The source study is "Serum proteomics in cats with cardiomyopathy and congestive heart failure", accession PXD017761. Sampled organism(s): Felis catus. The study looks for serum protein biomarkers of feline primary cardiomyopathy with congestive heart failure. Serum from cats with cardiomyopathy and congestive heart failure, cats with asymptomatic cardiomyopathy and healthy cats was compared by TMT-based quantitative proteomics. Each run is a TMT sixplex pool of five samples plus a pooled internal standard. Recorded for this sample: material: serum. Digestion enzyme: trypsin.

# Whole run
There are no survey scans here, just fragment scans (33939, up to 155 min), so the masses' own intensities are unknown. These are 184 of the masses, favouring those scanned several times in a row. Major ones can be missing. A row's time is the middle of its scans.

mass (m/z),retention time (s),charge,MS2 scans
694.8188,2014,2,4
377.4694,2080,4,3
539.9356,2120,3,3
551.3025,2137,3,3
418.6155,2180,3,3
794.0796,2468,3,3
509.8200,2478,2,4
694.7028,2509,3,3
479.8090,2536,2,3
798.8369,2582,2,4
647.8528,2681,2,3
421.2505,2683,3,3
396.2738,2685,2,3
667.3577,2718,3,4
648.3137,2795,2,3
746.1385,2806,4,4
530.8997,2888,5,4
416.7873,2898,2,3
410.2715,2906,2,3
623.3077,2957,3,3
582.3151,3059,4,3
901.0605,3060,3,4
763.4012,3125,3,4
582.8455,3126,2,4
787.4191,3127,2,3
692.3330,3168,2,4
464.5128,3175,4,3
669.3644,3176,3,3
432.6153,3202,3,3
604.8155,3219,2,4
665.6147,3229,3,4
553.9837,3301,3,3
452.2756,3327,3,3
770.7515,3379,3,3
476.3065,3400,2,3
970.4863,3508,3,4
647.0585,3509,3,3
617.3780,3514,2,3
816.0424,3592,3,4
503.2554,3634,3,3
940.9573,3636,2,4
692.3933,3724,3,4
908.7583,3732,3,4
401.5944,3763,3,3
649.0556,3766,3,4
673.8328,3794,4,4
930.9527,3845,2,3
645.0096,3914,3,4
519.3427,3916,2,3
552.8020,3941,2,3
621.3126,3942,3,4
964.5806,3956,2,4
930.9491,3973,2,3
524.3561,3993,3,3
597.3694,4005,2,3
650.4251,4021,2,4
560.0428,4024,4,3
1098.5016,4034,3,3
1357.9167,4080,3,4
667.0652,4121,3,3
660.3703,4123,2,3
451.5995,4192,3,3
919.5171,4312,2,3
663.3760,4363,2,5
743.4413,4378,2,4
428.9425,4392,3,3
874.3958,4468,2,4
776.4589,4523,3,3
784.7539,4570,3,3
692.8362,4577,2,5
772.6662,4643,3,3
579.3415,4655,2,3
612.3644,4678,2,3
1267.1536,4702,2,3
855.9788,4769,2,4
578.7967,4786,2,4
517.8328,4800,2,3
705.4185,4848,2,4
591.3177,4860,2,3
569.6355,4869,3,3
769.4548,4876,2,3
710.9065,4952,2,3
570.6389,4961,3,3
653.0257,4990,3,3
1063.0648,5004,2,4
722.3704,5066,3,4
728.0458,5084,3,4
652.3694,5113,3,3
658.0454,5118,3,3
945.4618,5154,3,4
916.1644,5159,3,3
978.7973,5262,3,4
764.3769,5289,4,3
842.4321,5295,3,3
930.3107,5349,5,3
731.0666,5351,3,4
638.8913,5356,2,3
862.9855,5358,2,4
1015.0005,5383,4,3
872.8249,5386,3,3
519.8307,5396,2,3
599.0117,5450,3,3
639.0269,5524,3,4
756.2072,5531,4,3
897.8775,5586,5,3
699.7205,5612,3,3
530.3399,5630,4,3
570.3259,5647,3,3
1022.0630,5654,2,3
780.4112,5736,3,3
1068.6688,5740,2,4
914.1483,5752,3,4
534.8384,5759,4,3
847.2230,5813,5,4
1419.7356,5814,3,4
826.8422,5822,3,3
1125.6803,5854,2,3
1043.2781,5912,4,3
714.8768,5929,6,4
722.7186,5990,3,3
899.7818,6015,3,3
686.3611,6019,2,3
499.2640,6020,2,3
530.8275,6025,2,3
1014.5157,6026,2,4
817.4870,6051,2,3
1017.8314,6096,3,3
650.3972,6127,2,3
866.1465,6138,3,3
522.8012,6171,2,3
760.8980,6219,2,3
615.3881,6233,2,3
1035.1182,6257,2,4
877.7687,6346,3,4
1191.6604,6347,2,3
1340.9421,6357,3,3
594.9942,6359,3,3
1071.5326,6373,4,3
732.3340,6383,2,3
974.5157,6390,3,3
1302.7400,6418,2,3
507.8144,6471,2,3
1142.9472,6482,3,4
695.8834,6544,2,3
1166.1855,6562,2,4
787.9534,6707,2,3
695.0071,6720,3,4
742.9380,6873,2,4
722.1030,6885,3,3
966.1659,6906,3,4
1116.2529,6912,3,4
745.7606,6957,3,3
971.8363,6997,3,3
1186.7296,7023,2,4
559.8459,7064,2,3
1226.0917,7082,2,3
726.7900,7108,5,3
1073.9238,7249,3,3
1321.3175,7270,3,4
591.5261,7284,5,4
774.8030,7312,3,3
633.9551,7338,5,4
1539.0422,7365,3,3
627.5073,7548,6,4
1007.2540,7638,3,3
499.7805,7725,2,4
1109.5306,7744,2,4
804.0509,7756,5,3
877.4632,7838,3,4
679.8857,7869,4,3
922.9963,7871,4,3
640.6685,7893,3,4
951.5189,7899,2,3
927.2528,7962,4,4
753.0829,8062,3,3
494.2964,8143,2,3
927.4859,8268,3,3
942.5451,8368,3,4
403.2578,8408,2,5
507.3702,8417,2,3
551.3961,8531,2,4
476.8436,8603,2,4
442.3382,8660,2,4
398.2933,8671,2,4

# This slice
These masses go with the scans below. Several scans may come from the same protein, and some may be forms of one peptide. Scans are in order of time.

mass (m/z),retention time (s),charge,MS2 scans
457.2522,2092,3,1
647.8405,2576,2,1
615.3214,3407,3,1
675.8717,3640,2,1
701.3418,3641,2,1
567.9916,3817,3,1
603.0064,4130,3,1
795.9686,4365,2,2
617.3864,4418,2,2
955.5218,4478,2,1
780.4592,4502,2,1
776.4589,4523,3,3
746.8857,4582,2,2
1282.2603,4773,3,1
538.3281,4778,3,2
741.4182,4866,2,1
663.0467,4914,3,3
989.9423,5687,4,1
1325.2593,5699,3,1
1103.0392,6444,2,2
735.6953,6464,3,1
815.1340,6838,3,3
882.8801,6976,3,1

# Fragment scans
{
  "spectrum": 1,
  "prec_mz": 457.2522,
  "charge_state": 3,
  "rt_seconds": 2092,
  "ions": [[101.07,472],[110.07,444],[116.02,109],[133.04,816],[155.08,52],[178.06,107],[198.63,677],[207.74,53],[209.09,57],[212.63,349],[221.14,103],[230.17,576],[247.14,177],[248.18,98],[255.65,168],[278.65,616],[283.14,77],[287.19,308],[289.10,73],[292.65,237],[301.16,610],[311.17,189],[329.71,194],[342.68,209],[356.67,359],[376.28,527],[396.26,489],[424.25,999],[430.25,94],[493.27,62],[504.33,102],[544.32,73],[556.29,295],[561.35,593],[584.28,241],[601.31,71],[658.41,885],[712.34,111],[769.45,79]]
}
Annotation:
* 376.28 = y1+
* 504.33 = y2+
* 561.35 = y3+
* 658.41 = y4+
* 329.71 = y4++
* 287.19 = b1+
* 424.25 = b2+
* 212.63 = b2++
* 584.28 = b3+
* 292.65 = b3++
* 712.34 = b4+
* 356.67 = b4++
* 544.32 = y3-NH3+
* 769.45 = y5-NH3+
* 396.26 = a2+
* 556.29 = a3+
* 155.08 = int. PG
* 283.14 = int. QPG
* 289.10 = int. C[+57.0215]Q
* 101.07 = Q immonium
* 110.07 = H immonium
* 133.04 = C(cam) immonium
* 230.17 = whole tag
Top candidate: [+229.1629]-GHC[+57.0215]QPGQK[+229.1629]
Posterior probability: 0.99
Next best: none found
Protein: Complement component C6 (C6, A0ABI7YTL9)

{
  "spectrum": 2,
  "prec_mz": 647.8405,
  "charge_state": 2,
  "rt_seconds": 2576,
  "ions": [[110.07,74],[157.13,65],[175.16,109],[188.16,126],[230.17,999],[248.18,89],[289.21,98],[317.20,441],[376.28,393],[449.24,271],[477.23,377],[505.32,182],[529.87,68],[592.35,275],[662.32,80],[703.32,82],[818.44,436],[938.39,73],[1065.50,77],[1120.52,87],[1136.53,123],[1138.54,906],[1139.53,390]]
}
Annotation:
* 376.28 = y1+
* 505.32 = y2+
* 592.35 = y3+
* 818.44 = y5+
* 317.20 = b1+
* 477.23 = b2+
* 703.32 = b4+
* 289.21 = a1+
* 449.24 = a2+
* 230.17 = whole tag
Top candidate: [+229.1629]-SC[+57.0215]PESEK[+229.1629]
Posterior probability: 0.99
Next best: none found
Protein: Serpin B10 (SERPINB10, A0ABI7X796)

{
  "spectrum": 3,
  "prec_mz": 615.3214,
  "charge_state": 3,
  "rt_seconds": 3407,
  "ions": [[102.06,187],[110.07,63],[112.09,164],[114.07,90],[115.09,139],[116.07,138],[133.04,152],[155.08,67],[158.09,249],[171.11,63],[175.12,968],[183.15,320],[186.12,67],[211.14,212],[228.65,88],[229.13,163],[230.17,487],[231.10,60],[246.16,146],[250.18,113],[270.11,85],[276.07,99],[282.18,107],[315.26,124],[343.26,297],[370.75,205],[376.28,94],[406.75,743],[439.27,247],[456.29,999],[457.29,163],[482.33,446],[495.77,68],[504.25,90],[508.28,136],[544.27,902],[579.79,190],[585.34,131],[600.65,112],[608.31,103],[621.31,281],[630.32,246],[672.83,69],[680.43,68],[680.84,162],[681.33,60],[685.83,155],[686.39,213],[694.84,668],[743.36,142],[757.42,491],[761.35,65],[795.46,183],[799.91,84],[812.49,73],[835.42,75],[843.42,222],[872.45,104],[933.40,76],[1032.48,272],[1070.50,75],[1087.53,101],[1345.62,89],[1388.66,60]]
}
Annotation:
* 175.12 = y1+
* 246.16 = y2+
* 456.29 = y4+
* 228.65 = y4++
* 585.34 = y5+
* 757.42 = y7+
* 872.45 = y8+
* 1032.48 = y9+
* 343.26 = b1+
* 250.18 = b2++
* 812.49 = b5+
* 406.75 = b5++
* 544.27 = b7++
* 579.79 = b8++
* 630.32 = b9++
* 1388.66 = b10+
* 694.84 = b10++
* 743.36 = b11++
* 799.91 = b12++
* 835.42 = b13++
* 158.09 = y1-NH3+
* 229.13 = y2-NH3+
* 439.27 = y4-NH3+
* 482.33 = b2-NH3+
* 680.43 = b4-NH3+
* 795.46 = b5-NH3+
* 621.31 = b9-H2O++
* 685.83 = b10-H2O++
* 315.26 = a1+
* 183.15 = int. PL-CO
* 211.14 = int. PL
* 231.10 = int. TE
* 276.07 = int. DC[+57.0215]
* 282.18 = int. PLA
* 102.06 = E immonium
* 112.09 = R-NH3 immonium
* 133.04 = C(cam) immonium
* 230.17 = whole tag
Top candidate: [+229.1629]-LRPTDC[+57.0215]DATEPLAR
Posterior probability: 0.99
Next best: none found
Protein: Histidine-rich glycoprotein (HRG, A0ABI7ZG80)

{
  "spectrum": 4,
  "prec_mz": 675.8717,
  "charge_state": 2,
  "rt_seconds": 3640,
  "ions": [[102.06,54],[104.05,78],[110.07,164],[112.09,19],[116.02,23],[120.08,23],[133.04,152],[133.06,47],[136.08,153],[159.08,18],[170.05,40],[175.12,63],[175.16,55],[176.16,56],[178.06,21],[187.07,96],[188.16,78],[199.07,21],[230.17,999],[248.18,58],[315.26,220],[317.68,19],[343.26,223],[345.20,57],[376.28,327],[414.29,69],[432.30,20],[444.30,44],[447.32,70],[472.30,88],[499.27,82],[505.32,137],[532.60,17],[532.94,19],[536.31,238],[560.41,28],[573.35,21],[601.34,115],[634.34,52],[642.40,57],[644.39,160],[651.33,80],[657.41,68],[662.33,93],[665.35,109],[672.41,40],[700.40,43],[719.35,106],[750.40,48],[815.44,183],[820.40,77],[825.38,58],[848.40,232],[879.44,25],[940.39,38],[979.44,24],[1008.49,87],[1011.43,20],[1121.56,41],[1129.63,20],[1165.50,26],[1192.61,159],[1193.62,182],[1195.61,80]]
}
Annotation:
* 376.28 = y1+
* 536.31 = y2+
* 651.33 = y3+
* 750.40 = y4+
* 879.44 = y5+
* 1008.49 = y6+
* 343.26 = b1+
* 472.30 = b2+
* 601.34 = b3+
* 700.40 = b4+
* 815.44 = b5+
* 315.26 = a1+
* 444.30 = a2+
* 573.35 = a3+
* 102.06 = E immonium
* 133.04 = C(cam) immonium
* 230.17 = whole tag
Top candidate: [+229.1629]-IEEVDC[+57.0215]K[+229.1629]
Posterior probability: 0.99
Next best: none found
Protein: Complement component C6 (C6, A0ABI7YTL9)

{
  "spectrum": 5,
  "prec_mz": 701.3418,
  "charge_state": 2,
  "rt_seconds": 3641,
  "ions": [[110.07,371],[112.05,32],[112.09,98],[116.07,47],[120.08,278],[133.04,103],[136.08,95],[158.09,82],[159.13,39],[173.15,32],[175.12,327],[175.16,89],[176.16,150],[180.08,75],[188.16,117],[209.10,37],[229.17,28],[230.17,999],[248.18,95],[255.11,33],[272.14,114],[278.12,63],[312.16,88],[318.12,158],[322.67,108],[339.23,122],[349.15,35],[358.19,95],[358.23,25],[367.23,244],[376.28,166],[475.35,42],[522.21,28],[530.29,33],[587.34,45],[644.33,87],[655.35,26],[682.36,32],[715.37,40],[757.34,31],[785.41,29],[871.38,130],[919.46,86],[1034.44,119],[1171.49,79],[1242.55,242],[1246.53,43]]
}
Annotation:
* 175.12 = y1+
* 757.34 = y6+
* 871.38 = y7+
* 1034.44 = y8+
* 367.23 = b1+
* 530.29 = b2+
* 644.33 = b3+
* 715.37 = b4+
* 358.19 = b4++
* 919.46 = b6+
* 158.09 = y1-NH3+
* 318.12 = y2-NH3+
* 522.21 = y4-NH3+
* 339.23 = a1+
* 278.12 = int. YN
* 349.15 = int. YNA
* 110.07 = H immonium
* 112.09 = R-NH3 immonium
* 120.08 = F immonium
* 133.04 = C(cam) immonium
* 136.08 = Y immonium
* 230.17 = whole tag
Top candidate: [+229.1629]-HYNAFGFC[+57.0215]R via the M+1 peak
Posterior probability: 0.99
Next best: none found
Protein: Histidine-rich glycoprotein (HRG, A0ABI7ZG80)

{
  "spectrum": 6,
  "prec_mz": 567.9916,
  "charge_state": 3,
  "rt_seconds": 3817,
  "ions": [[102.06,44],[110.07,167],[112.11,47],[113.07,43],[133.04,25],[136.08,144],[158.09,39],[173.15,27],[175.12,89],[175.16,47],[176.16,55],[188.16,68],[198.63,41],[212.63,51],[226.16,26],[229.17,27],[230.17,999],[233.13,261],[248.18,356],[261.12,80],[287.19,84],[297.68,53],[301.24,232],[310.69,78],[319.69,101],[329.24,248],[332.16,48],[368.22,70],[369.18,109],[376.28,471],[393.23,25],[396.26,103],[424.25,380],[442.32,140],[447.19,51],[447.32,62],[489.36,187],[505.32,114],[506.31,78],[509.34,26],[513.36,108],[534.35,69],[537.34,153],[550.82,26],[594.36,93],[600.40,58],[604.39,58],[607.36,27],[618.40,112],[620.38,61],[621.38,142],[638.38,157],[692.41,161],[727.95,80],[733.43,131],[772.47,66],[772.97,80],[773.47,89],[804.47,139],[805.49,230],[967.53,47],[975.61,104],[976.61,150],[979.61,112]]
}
Annotation:
* 376.28 = y1+
* 489.36 = y2+
* 618.40 = y3+
* 733.43 = y4+
* 804.47 = y5+
* 967.53 = y6+
* 287.19 = b1+
* 424.25 = b2+
* 212.63 = b2++
* 537.34 = b3+
* 638.38 = b4+
* 319.69 = b4++
* 368.22 = b5++
* 600.40 = y3-H2O+
* 620.38 = b4-H2O+
* 310.69 = b4-H2O++
* 396.26 = a2+
* 509.34 = a3+
* 332.16 = int. PYA
* 447.19 = int. PYAD
* 102.06 = E immonium
* 110.07 = H immonium
* 136.08 = Y immonium
* 230.17 = whole tag
Top candidate: [+229.1629]-GHLTPYADELK[+229.1629]
Posterior probability: 0.99
Next best: none found
Protein: Apolipoprotein A-IV (APOA4, M3W955)
Apparently also in the isolation window: [+229.1629]-VLASSAK[+229.1629] (2+, m/z 567.37): b2+ 442.32, y2+ 447.32, b3+ 513.36, y4+ 621.38, y5+ 692.41, y6+ 805.49

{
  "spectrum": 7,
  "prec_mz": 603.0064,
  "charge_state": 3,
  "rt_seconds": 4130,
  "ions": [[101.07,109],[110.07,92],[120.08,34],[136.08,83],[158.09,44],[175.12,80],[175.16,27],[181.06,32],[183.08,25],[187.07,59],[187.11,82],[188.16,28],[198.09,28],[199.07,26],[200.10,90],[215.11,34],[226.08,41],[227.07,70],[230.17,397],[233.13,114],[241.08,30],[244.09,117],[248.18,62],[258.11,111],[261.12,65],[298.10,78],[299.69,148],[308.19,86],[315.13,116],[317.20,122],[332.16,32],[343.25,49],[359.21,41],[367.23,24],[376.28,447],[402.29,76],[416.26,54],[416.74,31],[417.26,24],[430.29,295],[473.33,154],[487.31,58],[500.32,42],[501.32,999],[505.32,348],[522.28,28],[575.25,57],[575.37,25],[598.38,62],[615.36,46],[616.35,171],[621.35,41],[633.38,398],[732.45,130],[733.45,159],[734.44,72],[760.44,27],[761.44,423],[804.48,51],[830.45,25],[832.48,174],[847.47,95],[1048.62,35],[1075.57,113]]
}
Annotation:
* 376.28 = y1+
* 505.32 = y2+
* 633.38 = y3+
* 732.45 = y4+
* 847.47 = y5+
* 317.20 = b1+
* 430.29 = b2+
* 501.32 = b3+
* 598.38 = b4+
* 761.44 = b5+
* 832.48 = b6+
* 1075.57 = b8+
* 487.31 = y2-H2O+
* 615.36 = y3-H2O+
* 616.35 = y3-NH3+
* 308.19 = y3-H2O++
* 830.45 = y5-NH3+
* 402.29 = a2+
* 473.33 = a3+
* 733.45 = a5+
* 804.48 = a6+
* 200.10 = int. AQ
* 233.13 = int. PY-CO
* 244.09 = int. QD
* 258.11 = int. QE
* 261.12 = int. PY
* 315.13 = int. AQD
* 332.16 = int. APY
* 575.25 = int. PYAQD
* 101.07 = Q immonium
* 136.08 = Y immonium
* 230.17 = whole tag
Top candidate: [+229.1629]-SLAPYAQDVQEK[+229.1629]
Posterior probability: 0.99
Next best: none found
Protein: Apolipoprotein A-IV (APOA4, M3W955)

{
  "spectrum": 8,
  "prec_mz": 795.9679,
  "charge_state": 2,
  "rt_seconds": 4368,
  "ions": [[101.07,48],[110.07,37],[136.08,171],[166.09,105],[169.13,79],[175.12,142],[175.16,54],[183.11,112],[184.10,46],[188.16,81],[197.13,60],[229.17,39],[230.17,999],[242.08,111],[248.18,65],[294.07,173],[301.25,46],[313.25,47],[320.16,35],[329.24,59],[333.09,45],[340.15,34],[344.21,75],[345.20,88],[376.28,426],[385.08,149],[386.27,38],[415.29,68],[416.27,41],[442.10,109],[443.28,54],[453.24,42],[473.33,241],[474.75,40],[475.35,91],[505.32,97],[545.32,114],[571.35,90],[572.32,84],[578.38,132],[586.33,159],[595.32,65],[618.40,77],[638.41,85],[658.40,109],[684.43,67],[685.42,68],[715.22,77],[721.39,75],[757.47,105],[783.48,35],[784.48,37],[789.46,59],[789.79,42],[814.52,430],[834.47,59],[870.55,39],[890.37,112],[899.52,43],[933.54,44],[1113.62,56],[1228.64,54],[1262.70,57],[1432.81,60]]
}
Annotation:
* 376.28 = y1+
* 721.39 = y4+
* 834.47 = y5+
* 933.54 = y6+
* 1262.70 = y9+
* 329.24 = b1+
* 416.27 = b2+
* 545.32 = b3+
* 658.40 = b4+
* 757.47 = b5+
* 870.55 = b6+
* 301.25 = a1+
* 101.07 = Q immonium
* 230.17 = whole tag
Top candidate: [+229.1629]-VSEIVIGQC[+57.0215]K[+229.1629]
Posterior probability: 0.99
Next best: none found
Protein: Histidine-rich glycoprotein (HRG, A0ABI7ZG80)

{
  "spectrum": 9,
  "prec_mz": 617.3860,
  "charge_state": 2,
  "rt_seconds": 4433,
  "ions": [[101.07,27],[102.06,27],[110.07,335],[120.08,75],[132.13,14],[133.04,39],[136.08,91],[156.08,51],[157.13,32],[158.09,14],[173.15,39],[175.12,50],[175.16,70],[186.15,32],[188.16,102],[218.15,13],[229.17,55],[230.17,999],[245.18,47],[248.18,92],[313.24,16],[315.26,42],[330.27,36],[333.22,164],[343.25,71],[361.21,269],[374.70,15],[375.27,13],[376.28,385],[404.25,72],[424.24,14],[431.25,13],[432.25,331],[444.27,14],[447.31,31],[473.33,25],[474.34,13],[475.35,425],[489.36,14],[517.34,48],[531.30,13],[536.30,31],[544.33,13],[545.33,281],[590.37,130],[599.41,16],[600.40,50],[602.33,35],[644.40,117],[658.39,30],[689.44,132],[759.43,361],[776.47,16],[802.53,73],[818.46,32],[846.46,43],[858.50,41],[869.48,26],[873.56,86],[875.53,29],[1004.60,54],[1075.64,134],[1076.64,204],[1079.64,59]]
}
Annotation:
* 376.28 = y1+
* 475.35 = y2+
* 590.37 = y3+
* 873.56 = y6+
* 361.21 = b1+
* 644.40 = b4+
* 759.43 = b5+
* 858.50 = b6+
* 333.22 = a1+
* 230.17 = whole tag
Top candidate: [+229.1629]-MVIADVK[+229.1629]
Posterior probability: 0.90
Next best: none found
Protein: C2H2-type domain-containing protein (ZNF277, A0ABI7WJ47)

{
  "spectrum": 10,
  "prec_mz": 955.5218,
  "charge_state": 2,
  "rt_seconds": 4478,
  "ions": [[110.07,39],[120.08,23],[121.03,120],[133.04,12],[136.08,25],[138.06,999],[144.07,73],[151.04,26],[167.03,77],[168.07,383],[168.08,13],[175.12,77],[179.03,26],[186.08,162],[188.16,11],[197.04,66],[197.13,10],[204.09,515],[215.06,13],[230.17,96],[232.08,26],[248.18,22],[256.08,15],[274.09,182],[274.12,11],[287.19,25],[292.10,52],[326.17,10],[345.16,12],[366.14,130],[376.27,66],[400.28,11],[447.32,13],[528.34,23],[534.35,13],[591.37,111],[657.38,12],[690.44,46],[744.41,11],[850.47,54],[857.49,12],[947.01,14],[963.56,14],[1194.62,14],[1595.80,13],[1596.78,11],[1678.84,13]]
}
Annotation:
* 175.12 = y1+
* 287.19 = b1+
* 400.28 = b2+
* 528.34 = b3+
* 657.38 = b4+
* 744.41 = b5+
* 857.49 = b6+
* 947.01 = precursor-NH3++
* 110.07 = H immonium
* 230.17 = whole tag
Top candidate: [+229.1629]-GLQESLAQLNSHLDR
Posterior probability: 0.90
Next best: none found
Protein: Apolipoprotein A-IV (APOA4, M3W955)

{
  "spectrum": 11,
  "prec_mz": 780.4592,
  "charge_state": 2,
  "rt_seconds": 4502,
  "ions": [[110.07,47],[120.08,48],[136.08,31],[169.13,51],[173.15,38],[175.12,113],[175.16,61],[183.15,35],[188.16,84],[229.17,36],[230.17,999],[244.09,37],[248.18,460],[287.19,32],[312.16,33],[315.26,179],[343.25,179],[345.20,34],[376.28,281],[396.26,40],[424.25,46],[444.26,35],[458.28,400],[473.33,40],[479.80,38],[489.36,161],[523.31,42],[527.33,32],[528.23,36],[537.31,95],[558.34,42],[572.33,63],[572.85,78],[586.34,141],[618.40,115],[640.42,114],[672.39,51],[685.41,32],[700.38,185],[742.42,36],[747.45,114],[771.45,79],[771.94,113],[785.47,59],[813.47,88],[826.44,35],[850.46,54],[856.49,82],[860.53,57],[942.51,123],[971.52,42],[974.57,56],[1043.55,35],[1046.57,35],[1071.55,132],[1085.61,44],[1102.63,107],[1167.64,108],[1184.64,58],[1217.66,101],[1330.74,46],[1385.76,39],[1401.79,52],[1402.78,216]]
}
Annotation:
* 376.28 = y1+
* 489.36 = y2+
* 618.40 = y3+
* 747.45 = y4+
* 860.53 = y5+
* 974.57 = y6+
* 1102.63 = y7+
* 1217.66 = y8+
* 343.25 = b1+
* 458.28 = b2+
* 586.34 = b3+
* 700.38 = b4+
* 813.47 = b5+
* 942.51 = b6+
* 1071.55 = b7+
* 1184.64 = b8+
* 1085.61 = y7-NH3+
* 315.26 = a1+
* 558.34 = a3+
* 672.39 = a4+
* 785.47 = a5+
* 1043.55 = a7+
* 771.45 = precursor-H2O++
* 771.94 = precursor-NH3++
* 244.09 = int. DQ
* 230.17 = whole tag
Top candidate: [+229.1629]-IDQNIEELK[+229.1629]
Posterior probability: 0.99
Next best: none found
Protein: Apolipoprotein A-IV (APOA4, M3W955)

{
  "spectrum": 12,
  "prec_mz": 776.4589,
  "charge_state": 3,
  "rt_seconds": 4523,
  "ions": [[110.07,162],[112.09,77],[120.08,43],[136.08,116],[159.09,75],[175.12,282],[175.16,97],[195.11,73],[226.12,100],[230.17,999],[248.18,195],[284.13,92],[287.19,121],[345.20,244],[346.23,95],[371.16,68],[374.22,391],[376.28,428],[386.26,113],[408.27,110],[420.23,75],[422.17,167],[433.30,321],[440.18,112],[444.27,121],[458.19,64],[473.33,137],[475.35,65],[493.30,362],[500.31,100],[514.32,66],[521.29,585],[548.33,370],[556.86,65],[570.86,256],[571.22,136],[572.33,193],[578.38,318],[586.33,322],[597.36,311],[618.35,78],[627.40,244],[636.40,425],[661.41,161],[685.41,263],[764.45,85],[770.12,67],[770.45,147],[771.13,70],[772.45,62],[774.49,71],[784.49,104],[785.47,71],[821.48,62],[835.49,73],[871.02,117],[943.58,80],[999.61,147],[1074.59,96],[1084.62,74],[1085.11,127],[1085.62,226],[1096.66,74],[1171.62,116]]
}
Annotation:
* 376.28 = y1+
* 475.35 = y2+
* 1074.59 = y7+
* 408.27 = b3++
* 570.86 = b6++
* 627.40 = b7++
* 770.45 = precursor-H2O+++
* 230.17 = whole tag
Top candidate: [+229.1629]-EVK[+229.1629]PVELPN[+0.9840]C[+57.0215]NLVK[+229.1629]
Posterior probability: 0.20
Next best: [+229.1629]-EVK[+229.1629]PVELPNC[+57.0215]N[+0.9840]LVK[+229.1629] (confidence 0.20)
Protein: Paraoxonase (PON1, A0ABI7WBS0), if the peptide is right

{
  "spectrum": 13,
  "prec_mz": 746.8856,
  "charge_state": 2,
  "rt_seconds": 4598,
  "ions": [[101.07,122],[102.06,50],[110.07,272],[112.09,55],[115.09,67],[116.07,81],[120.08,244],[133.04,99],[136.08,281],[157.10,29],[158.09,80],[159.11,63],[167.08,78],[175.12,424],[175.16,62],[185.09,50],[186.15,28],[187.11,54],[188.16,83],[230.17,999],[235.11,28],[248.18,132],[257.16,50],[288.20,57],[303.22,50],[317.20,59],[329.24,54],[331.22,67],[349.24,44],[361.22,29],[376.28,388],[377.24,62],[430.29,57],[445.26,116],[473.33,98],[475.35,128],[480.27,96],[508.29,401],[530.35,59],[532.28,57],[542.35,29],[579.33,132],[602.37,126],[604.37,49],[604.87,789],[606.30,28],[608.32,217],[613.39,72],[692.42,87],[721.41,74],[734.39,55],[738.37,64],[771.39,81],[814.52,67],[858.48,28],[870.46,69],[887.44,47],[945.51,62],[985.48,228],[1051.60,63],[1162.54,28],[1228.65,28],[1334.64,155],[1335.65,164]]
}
Annotation:
* 175.12 = y1+
* 361.22 = y3+
* 508.29 = y4+
* 331.22 = b1+
* 445.26 = b2+
* 608.32 = b3+
* 771.39 = b4+
* 870.46 = b5+
* 985.48 = b6+
* 158.09 = y1-NH3+
* 257.16 = y2-NH3+
* 303.22 = a1+
* 738.37 = precursor-NH3++
* 112.09 = R-NH3 immonium
* 120.08 = F immonium
* 136.08 = Y immonium
* 230.17 = whole tag
Top candidate: [+229.1629]-TNYYVDFSVR
Posterior probability: 0.99
Next best: none found
Protein: Histidine-rich glycoprotein (HRG, A0ABI7ZG80)

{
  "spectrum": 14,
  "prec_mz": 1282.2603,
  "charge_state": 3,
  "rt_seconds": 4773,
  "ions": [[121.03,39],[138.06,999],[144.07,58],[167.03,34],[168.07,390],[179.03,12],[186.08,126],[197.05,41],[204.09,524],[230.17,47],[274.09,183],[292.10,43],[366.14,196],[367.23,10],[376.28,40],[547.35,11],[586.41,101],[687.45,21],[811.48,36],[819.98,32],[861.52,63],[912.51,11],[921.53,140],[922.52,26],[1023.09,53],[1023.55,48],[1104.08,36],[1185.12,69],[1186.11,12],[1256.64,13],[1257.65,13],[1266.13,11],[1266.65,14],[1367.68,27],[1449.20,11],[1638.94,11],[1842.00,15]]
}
Annotation:
* 376.28 = y1+
* 586.41 = y3+
* 687.45 = y4+
* 367.23 = b1+
* 138.06 = oxonium HexNAc fragment
* 144.07 = oxonium HexNAc fragment
* 168.07 = oxonium HexNAc-2H2O
* 186.08 = oxonium HexNAc-H2O
* 204.09 = oxonium HexNAc
* 274.09 = oxonium NeuAc-H2O
* 292.10 = oxonium NeuAc
* 366.14 = oxonium HexHexNAc
* 819.98 = Y0++
* 921.53 = Y1++
* 1023.09 = Y2++
* 1104.08 = Y3++
* 1185.12 = Y4++
* 1266.13 = Y5++
* 230.17 = whole tag
Top candidate: [+229.1629]-HAN[+2204.7724]WTLTPLK[+229.1629] via the M+1 peak
Posterior probability: 0.90
Next best: none found
Protein: Paraoxonase (PON1, A0ABI7WBS0)

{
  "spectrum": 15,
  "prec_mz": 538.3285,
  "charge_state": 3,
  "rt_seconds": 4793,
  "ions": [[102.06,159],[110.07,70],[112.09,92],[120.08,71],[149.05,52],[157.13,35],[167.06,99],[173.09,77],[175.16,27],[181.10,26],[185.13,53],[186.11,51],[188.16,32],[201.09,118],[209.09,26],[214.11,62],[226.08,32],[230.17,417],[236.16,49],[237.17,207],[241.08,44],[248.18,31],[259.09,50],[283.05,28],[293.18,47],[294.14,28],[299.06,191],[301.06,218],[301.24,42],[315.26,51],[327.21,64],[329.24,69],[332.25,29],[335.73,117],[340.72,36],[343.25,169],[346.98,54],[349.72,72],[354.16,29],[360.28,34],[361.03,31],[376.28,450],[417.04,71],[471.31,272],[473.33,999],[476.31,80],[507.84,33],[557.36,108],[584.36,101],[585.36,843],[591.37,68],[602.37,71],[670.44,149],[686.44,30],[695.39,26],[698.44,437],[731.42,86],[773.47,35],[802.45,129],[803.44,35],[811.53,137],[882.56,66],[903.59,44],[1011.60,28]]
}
Annotation:
* 376.28 = y1+
* 473.33 = y2+
* 237.17 = y2++
* 602.37 = y3+
* 731.42 = y4+
* 802.45 = y5+
* 343.25 = b1+
* 471.31 = b2+
* 585.36 = b3+
* 698.44 = b4+
* 811.53 = b5+
* 882.56 = b6+
* 1011.60 = b7+
* 584.36 = y3-H2O+
* 315.26 = a1+
* 557.36 = a3+
* 670.44 = a4+
* 157.13 = int. LA-CO
* 173.09 = int. AE-CO
* 185.13 = int. LA
* 201.09 = int. AE
* 241.08 = int. EE-H2O
* 259.09 = int. EE
* 102.06 = E immonium
* 230.17 = whole tag
Top candidate: [+229.1629]-IQNILAEEPK[+229.1629]
Posterior probability: 0.99
Next best: none found
Protein: Paraoxonase (PON1, A0ABI7WBS0)

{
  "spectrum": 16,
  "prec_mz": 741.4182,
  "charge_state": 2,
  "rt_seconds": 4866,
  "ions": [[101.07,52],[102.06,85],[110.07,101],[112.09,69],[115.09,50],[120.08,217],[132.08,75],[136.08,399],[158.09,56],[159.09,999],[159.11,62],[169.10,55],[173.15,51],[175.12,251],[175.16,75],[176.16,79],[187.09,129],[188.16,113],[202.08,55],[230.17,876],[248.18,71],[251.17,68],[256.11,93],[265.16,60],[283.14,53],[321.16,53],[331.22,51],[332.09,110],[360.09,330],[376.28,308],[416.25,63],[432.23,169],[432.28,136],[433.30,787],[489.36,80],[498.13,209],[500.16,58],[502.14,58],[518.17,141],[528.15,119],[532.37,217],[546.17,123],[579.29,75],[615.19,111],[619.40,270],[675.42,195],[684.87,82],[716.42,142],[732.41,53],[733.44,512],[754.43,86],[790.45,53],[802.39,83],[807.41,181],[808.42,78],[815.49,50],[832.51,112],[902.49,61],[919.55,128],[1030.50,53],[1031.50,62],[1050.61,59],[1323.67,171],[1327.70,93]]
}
Annotation:
* 489.36 = y2+
* 675.42 = y4+
* 790.45 = y5+
* 1050.61 = y7+
* 432.23 = b2+
* 579.29 = b3+
* 807.41 = b5+
* 732.41 = precursor-H2O++
* 102.06 = E immonium
* 120.08 = F immonium
* 230.17 = whole tag
Top candidate: [+229.1629]-SDFLDGEK[+229.1629]L
Posterior probability: 0.70
Next best: none found
Protein: Histidine-rich glycoprotein (HRG, A0ABI7ZG80), if the peptide is right

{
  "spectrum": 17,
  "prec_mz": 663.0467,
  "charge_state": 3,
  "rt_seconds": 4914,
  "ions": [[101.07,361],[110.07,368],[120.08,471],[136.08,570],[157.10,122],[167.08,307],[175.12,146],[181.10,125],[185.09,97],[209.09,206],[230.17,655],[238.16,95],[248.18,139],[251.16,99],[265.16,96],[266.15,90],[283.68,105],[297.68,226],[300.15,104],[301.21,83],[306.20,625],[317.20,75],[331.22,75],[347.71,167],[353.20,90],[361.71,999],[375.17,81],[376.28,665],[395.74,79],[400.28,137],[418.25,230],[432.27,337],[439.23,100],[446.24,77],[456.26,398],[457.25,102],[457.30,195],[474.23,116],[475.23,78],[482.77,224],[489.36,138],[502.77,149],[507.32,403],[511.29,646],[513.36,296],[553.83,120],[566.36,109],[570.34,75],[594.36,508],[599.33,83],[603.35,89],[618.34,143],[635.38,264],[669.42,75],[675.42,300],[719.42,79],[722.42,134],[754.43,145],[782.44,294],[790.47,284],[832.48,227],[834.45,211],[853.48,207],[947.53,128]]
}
Annotation:
* 376.28 = y1+
* 507.32 = y2+
* 635.38 = y3+
* 782.44 = y4+
* 853.48 = y5+
* 457.30 = b2+
* 594.36 = b3+
* 297.68 = b3++
* 722.42 = b4+
* 361.71 = b4++
* 418.25 = b5++
* 482.77 = b6++
* 511.29 = b7++
* 603.35 = b9++
* 353.20 = b4-NH3++
* 502.77 = b7-NH3++
* 566.36 = a3+
* 300.15 = int. LEG
* 101.07 = Q immonium
* 110.07 = H immonium
* 120.08 = F immonium
* 230.17 = whole tag
Top candidate: [+229.1629]-LNHQLEGLAFQMK[+229.1629]
Posterior probability: 0.99
Next best: none found
Protein: Apolipoprotein A-IV (APOA4, M3W955)

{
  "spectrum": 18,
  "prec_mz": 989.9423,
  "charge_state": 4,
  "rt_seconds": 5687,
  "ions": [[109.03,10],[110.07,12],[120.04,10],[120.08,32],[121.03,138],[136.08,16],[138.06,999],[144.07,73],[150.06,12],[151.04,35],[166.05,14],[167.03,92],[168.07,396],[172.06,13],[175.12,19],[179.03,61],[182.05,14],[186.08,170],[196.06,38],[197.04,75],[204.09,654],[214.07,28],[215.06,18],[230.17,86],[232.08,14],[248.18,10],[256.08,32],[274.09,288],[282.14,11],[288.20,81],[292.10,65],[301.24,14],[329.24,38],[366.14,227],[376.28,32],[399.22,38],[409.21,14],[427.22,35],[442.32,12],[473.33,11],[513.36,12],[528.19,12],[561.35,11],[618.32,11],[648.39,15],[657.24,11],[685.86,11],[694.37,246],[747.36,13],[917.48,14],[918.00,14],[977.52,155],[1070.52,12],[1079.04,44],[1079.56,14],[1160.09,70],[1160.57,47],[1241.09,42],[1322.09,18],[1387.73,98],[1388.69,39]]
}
Annotation:
* 175.12 = y1+
* 288.20 = y2+
* 618.32 = y5+
* 747.36 = y6+
* 329.24 = b1+
* 442.32 = b2+
* 513.36 = b3+
* 301.24 = a1+
* 138.06 = oxonium HexNAc fragment
* 144.07 = oxonium HexNAc fragment
* 168.07 = oxonium HexNAc-2H2O
* 186.08 = oxonium HexNAc-H2O
* 204.09 = oxonium HexNAc
* 274.09 = oxonium NeuAc-H2O
* 292.10 = oxonium NeuAc
* 366.14 = oxonium HexHexNAc
* 528.19 = oxonium Hex2HexNAc
* 657.24 = oxonium HexHexNAcNeuAc
* 977.52 = Y1++
* 1079.04 = Y2++
* 1160.09 = Y3++
* 1241.09 = Y4++
* 136.08 = Y immonium
* 230.17 = whole tag
Top candidate: [+229.1629]-VIATYLN[+2204.7724]ESQDLR via the M+1 peak
Posterior probability: 0.90
Next best: none found
Protein: Histidine-rich glycoprotein (HRG, A0ABI7ZG80)

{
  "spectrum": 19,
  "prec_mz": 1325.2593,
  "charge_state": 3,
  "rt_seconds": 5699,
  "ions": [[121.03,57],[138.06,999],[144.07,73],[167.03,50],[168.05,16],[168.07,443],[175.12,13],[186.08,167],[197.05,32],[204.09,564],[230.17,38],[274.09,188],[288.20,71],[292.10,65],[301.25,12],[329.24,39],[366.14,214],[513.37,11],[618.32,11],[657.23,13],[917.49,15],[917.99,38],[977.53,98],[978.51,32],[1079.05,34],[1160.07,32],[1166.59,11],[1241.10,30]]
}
Annotation:
* 175.12 = y1+
* 288.20 = y2+
* 618.32 = y5+
* 329.24 = b1+
* 513.37 = b3+
* 301.25 = a1+
* 138.06 = oxonium HexNAc fragment
* 144.07 = oxonium HexNAc fragment
* 168.07 = oxonium HexNAc-2H2O
* 186.08 = oxonium HexNAc-H2O
* 204.09 = oxonium HexNAc
* 366.14 = oxonium HexHexNAc
* 977.53 = Y1++
* 1079.05 = Y2++
* 1160.07 = Y3++
* 1241.10 = Y4++
* 230.17 = whole tag
Top candidate: [+229.1629]-VIATYLNESQDLR, glycosylated (about 2223 Da of glycan, composition uncertain)
Posterior probability: 0.90
Next best: none found
Protein: Histidine-rich glycoprotein (HRG, A0ABI7ZG80)

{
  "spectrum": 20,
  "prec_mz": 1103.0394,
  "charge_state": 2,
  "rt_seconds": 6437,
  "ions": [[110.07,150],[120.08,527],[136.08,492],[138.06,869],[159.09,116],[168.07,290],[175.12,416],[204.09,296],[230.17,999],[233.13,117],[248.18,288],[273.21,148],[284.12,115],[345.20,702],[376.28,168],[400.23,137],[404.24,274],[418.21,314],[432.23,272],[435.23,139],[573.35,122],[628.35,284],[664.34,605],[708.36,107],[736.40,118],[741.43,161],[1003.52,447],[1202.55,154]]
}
Annotation:
* 175.12 = y1+
* 435.23 = y3+
* 664.34 = y5+
* 1202.55 = y9+
* 345.20 = b1+
* 432.23 = b2+
* 628.35 = b4+
* 741.43 = b5+
* 418.21 = y3-NH3+
* 404.24 = a2+
* 120.08 = F immonium
* 136.08 = Y immonium
* 230.17 = whole tag
Top candidate: [+229.1629]-DSPVLFDFFEDTQPYR
Posterior probability: 0.99
Next best: none found
Protein: Histidine-rich glycoprotein (HRG, A0ABI7ZG80)

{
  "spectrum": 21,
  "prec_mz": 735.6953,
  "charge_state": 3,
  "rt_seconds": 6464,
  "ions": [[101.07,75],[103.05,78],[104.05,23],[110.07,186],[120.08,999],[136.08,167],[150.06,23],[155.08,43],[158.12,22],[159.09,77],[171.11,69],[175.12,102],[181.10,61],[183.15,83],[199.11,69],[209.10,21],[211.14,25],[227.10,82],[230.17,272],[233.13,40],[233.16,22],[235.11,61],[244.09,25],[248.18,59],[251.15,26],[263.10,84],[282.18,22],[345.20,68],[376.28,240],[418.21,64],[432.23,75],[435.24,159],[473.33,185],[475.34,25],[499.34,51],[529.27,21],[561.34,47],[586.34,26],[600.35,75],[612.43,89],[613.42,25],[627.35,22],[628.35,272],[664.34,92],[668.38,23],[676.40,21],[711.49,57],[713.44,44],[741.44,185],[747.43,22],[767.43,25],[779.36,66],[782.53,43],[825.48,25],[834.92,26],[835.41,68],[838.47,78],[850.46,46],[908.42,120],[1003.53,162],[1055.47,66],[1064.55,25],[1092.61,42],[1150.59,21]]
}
Same neutral mass as scan 20, at another charge and at about the same time. Shared peaks include scan 20's b1+, b2+, b4+, b5+, y1+, y3+ and y5+.
Annotation:
* 175.12 = y1+
* 435.24 = y3+
* 664.34 = y5+
* 779.36 = y6+
* 908.42 = y7+
* 1055.47 = y8+
* 345.20 = b1+
* 432.23 = b2+
* 529.27 = b3+
* 628.35 = b4+
* 741.44 = b5+
* 1003.53 = b7+
* 1150.59 = b8+
* 418.21 = y3-NH3+
* 600.35 = a4+
* 713.44 = a5+
* 235.11 = int. FD-CO
* 263.10 = int. FD
* 101.07 = Q immonium
* 120.08 = F immonium
* 136.08 = Y immonium
* 230.17 = whole tag
Top candidate: [+229.1629]-DSPVLFDFFEDTQPYR
Posterior probability: 0.99
Next best: none found
Protein: Histidine-rich glycoprotein (HRG, A0ABI7ZG80)

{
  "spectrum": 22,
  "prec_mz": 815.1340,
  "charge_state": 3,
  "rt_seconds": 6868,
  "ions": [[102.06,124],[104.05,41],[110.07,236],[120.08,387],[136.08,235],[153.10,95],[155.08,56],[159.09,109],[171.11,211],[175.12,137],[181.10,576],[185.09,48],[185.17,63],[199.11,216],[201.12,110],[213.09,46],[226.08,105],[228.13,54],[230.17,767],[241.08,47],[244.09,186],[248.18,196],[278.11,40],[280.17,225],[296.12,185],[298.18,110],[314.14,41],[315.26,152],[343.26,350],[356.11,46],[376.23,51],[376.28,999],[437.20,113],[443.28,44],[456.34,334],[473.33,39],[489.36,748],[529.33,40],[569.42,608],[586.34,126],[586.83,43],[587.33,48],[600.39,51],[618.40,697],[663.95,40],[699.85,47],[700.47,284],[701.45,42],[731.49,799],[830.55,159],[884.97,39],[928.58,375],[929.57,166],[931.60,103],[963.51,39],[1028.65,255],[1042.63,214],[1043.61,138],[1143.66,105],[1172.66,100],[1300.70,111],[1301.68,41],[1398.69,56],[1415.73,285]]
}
Annotation:
* 376.28 = y1+
* 489.36 = y2+
* 618.40 = y3+
* 731.49 = y4+
* 830.55 = y5+
* 931.60 = y6+
* 1028.65 = y7+
* 343.26 = b1+
* 456.34 = b2+
* 569.42 = b3+
* 700.47 = b4+
* 928.58 = b6+
* 1042.63 = b7+
* 1300.70 = b9+
* 1415.73 = b10+
* 600.39 = y3-H2O+
* 1398.69 = b10-NH3+
* 315.26 = a1+
* 171.11 = int. PT-CO
* 181.10 = int. PT-H2O
* 185.09 = int. DP-CO
* 199.11 = int. PT
* 201.12 = int. TV
* 213.09 = int. DP
* 226.08 = int. NE-H2O
* 228.13 = int. LN
* 244.09 = int. NE
* 280.17 = int. PTV-H2O
* 296.12 = int. DPT-H2O
* 298.18 = int. PTV
* 314.14 = int. DPT
* 102.06 = E immonium
* 104.05 = M immonium
* 230.17 = whole tag
Top candidate: [+229.1629]-ILLMDLNEEDPTVLELK[+229.1629]
Posterior probability: 0.99
Next best: none found
Protein: Paraoxonase (PON1, A0ABI7WBS0)

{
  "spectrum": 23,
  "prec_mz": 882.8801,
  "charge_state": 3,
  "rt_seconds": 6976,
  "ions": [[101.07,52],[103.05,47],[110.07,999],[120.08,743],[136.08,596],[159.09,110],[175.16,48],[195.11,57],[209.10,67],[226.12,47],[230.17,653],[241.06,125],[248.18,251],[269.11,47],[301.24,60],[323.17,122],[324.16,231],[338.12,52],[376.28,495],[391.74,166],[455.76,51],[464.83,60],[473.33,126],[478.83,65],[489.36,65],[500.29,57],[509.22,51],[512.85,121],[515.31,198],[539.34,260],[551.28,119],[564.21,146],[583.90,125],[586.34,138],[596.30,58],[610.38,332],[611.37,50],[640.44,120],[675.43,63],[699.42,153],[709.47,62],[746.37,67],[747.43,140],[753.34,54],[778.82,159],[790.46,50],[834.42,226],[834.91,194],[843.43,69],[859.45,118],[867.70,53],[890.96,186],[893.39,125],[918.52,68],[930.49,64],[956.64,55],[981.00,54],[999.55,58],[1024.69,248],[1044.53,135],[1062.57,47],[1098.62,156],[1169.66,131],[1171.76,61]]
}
Annotation: no assignments
Top candidate: no peptide assigned

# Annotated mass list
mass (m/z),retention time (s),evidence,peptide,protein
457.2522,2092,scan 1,[+229.1629]-GHC[+57.0215]QPGQK[+229.1629],Complement component C6 (A0ABI7YTL9)
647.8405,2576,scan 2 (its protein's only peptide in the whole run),[+229.1629]-SC[+57.0215]PESEK[+229.1629],SERPINB10 (rests on one peptide)
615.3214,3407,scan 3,[+229.1629]-LRPTDC[+57.0215]DATEPLAR,HRG
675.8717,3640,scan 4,[+229.1629]-IEEVDC[+57.0215]K[+229.1629],Complement component C6 (A0ABI7YTL9)
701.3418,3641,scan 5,[+229.1629]-HYNAFGFC[+57.0215]R via the M+1 peak,HRG
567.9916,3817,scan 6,[+229.1629]-GHLTPYADELK[+229.1629],APOA4
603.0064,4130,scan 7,[+229.1629]-SLAPYAQDVQEK[+229.1629],APOA4
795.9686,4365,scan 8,[+229.1629]-VSEIVIGQC[+57.0215]K[+229.1629],HRG
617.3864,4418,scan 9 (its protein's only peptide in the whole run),[+229.1629]-MVIADVK[+229.1629],ZNF277 (rests on one peptide)
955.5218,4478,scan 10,[+229.1629]-GLQESLAQLNSHLDR,APOA4
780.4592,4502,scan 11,[+229.1629]-IDQNIEELK[+229.1629],APOA4
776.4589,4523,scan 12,[+229.1629]-EVK[+229.1629]PVELPN[+0.9840]C[+57.0215]NLVK[+229.1629] (only a guess),"PON1, if the peptide is right"
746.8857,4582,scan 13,[+229.1629]-TNYYVDFSVR,HRG
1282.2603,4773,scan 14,[+229.1629]-HAN[+2204.7724]WTLTPLK[+229.1629] via the M+1 peak,PON1
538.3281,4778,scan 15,[+229.1629]-IQNILAEEPK[+229.1629],PON1
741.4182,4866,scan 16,[+229.1629]-SDFLDGEK[+229.1629]L (uncertain),"HRG, if the peptide is right"
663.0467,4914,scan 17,[+229.1629]-LNHQLEGLAFQMK[+229.1629],APOA4
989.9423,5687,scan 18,[+229.1629]-VIATYLN[+2204.7724]ESQDLR via the M+1 peak,HRG
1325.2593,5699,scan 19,[+229.1629]-VIATYLNESQDLR carrying about 2223 Da of N-glycan of unsettled composition,HRG
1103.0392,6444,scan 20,[+229.1629]-DSPVLFDFFEDTQPYR,HRG
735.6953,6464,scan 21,[+229.1629]-DSPVLFDFFEDTQPYR,HRG
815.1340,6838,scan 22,[+229.1629]-ILLMDLNEEDPTVLELK[+229.1629],PON1
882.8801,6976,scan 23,unlabelled,-

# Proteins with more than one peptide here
- Scans 1 and 4: 2 peptides of Complement component C6 (C6, A0ABI7YTL9). These scans cover residues 135-141 and 769-776 of its 932 residues.
- Scans 3, 5, 8, 13, 18, 19, 20 and 21: 6 peptides of Histidine-rich glycoprotein (HRG, A0ABI7ZG80). These scans cover residues 36-49, 114-136, 156-171, 208-217 and 228-236 of its 571 residues. Scan 16 may belong here too.
- Scans 6, 7, 10, 11 and 17: 5 peptides of Apolipoprotein A-IV (APOA4, M3W955). These scans cover residues 190-209, 222-246 and 284-298 of its 382 residues.
- Scans 14, 15 and 22: 3 peptides of Paraoxonase (PON1, A0ABI7WBS0). These scans cover residues 85-101, 251-260 and 307-316 of its 333 residues. Scan 12 may belong here too.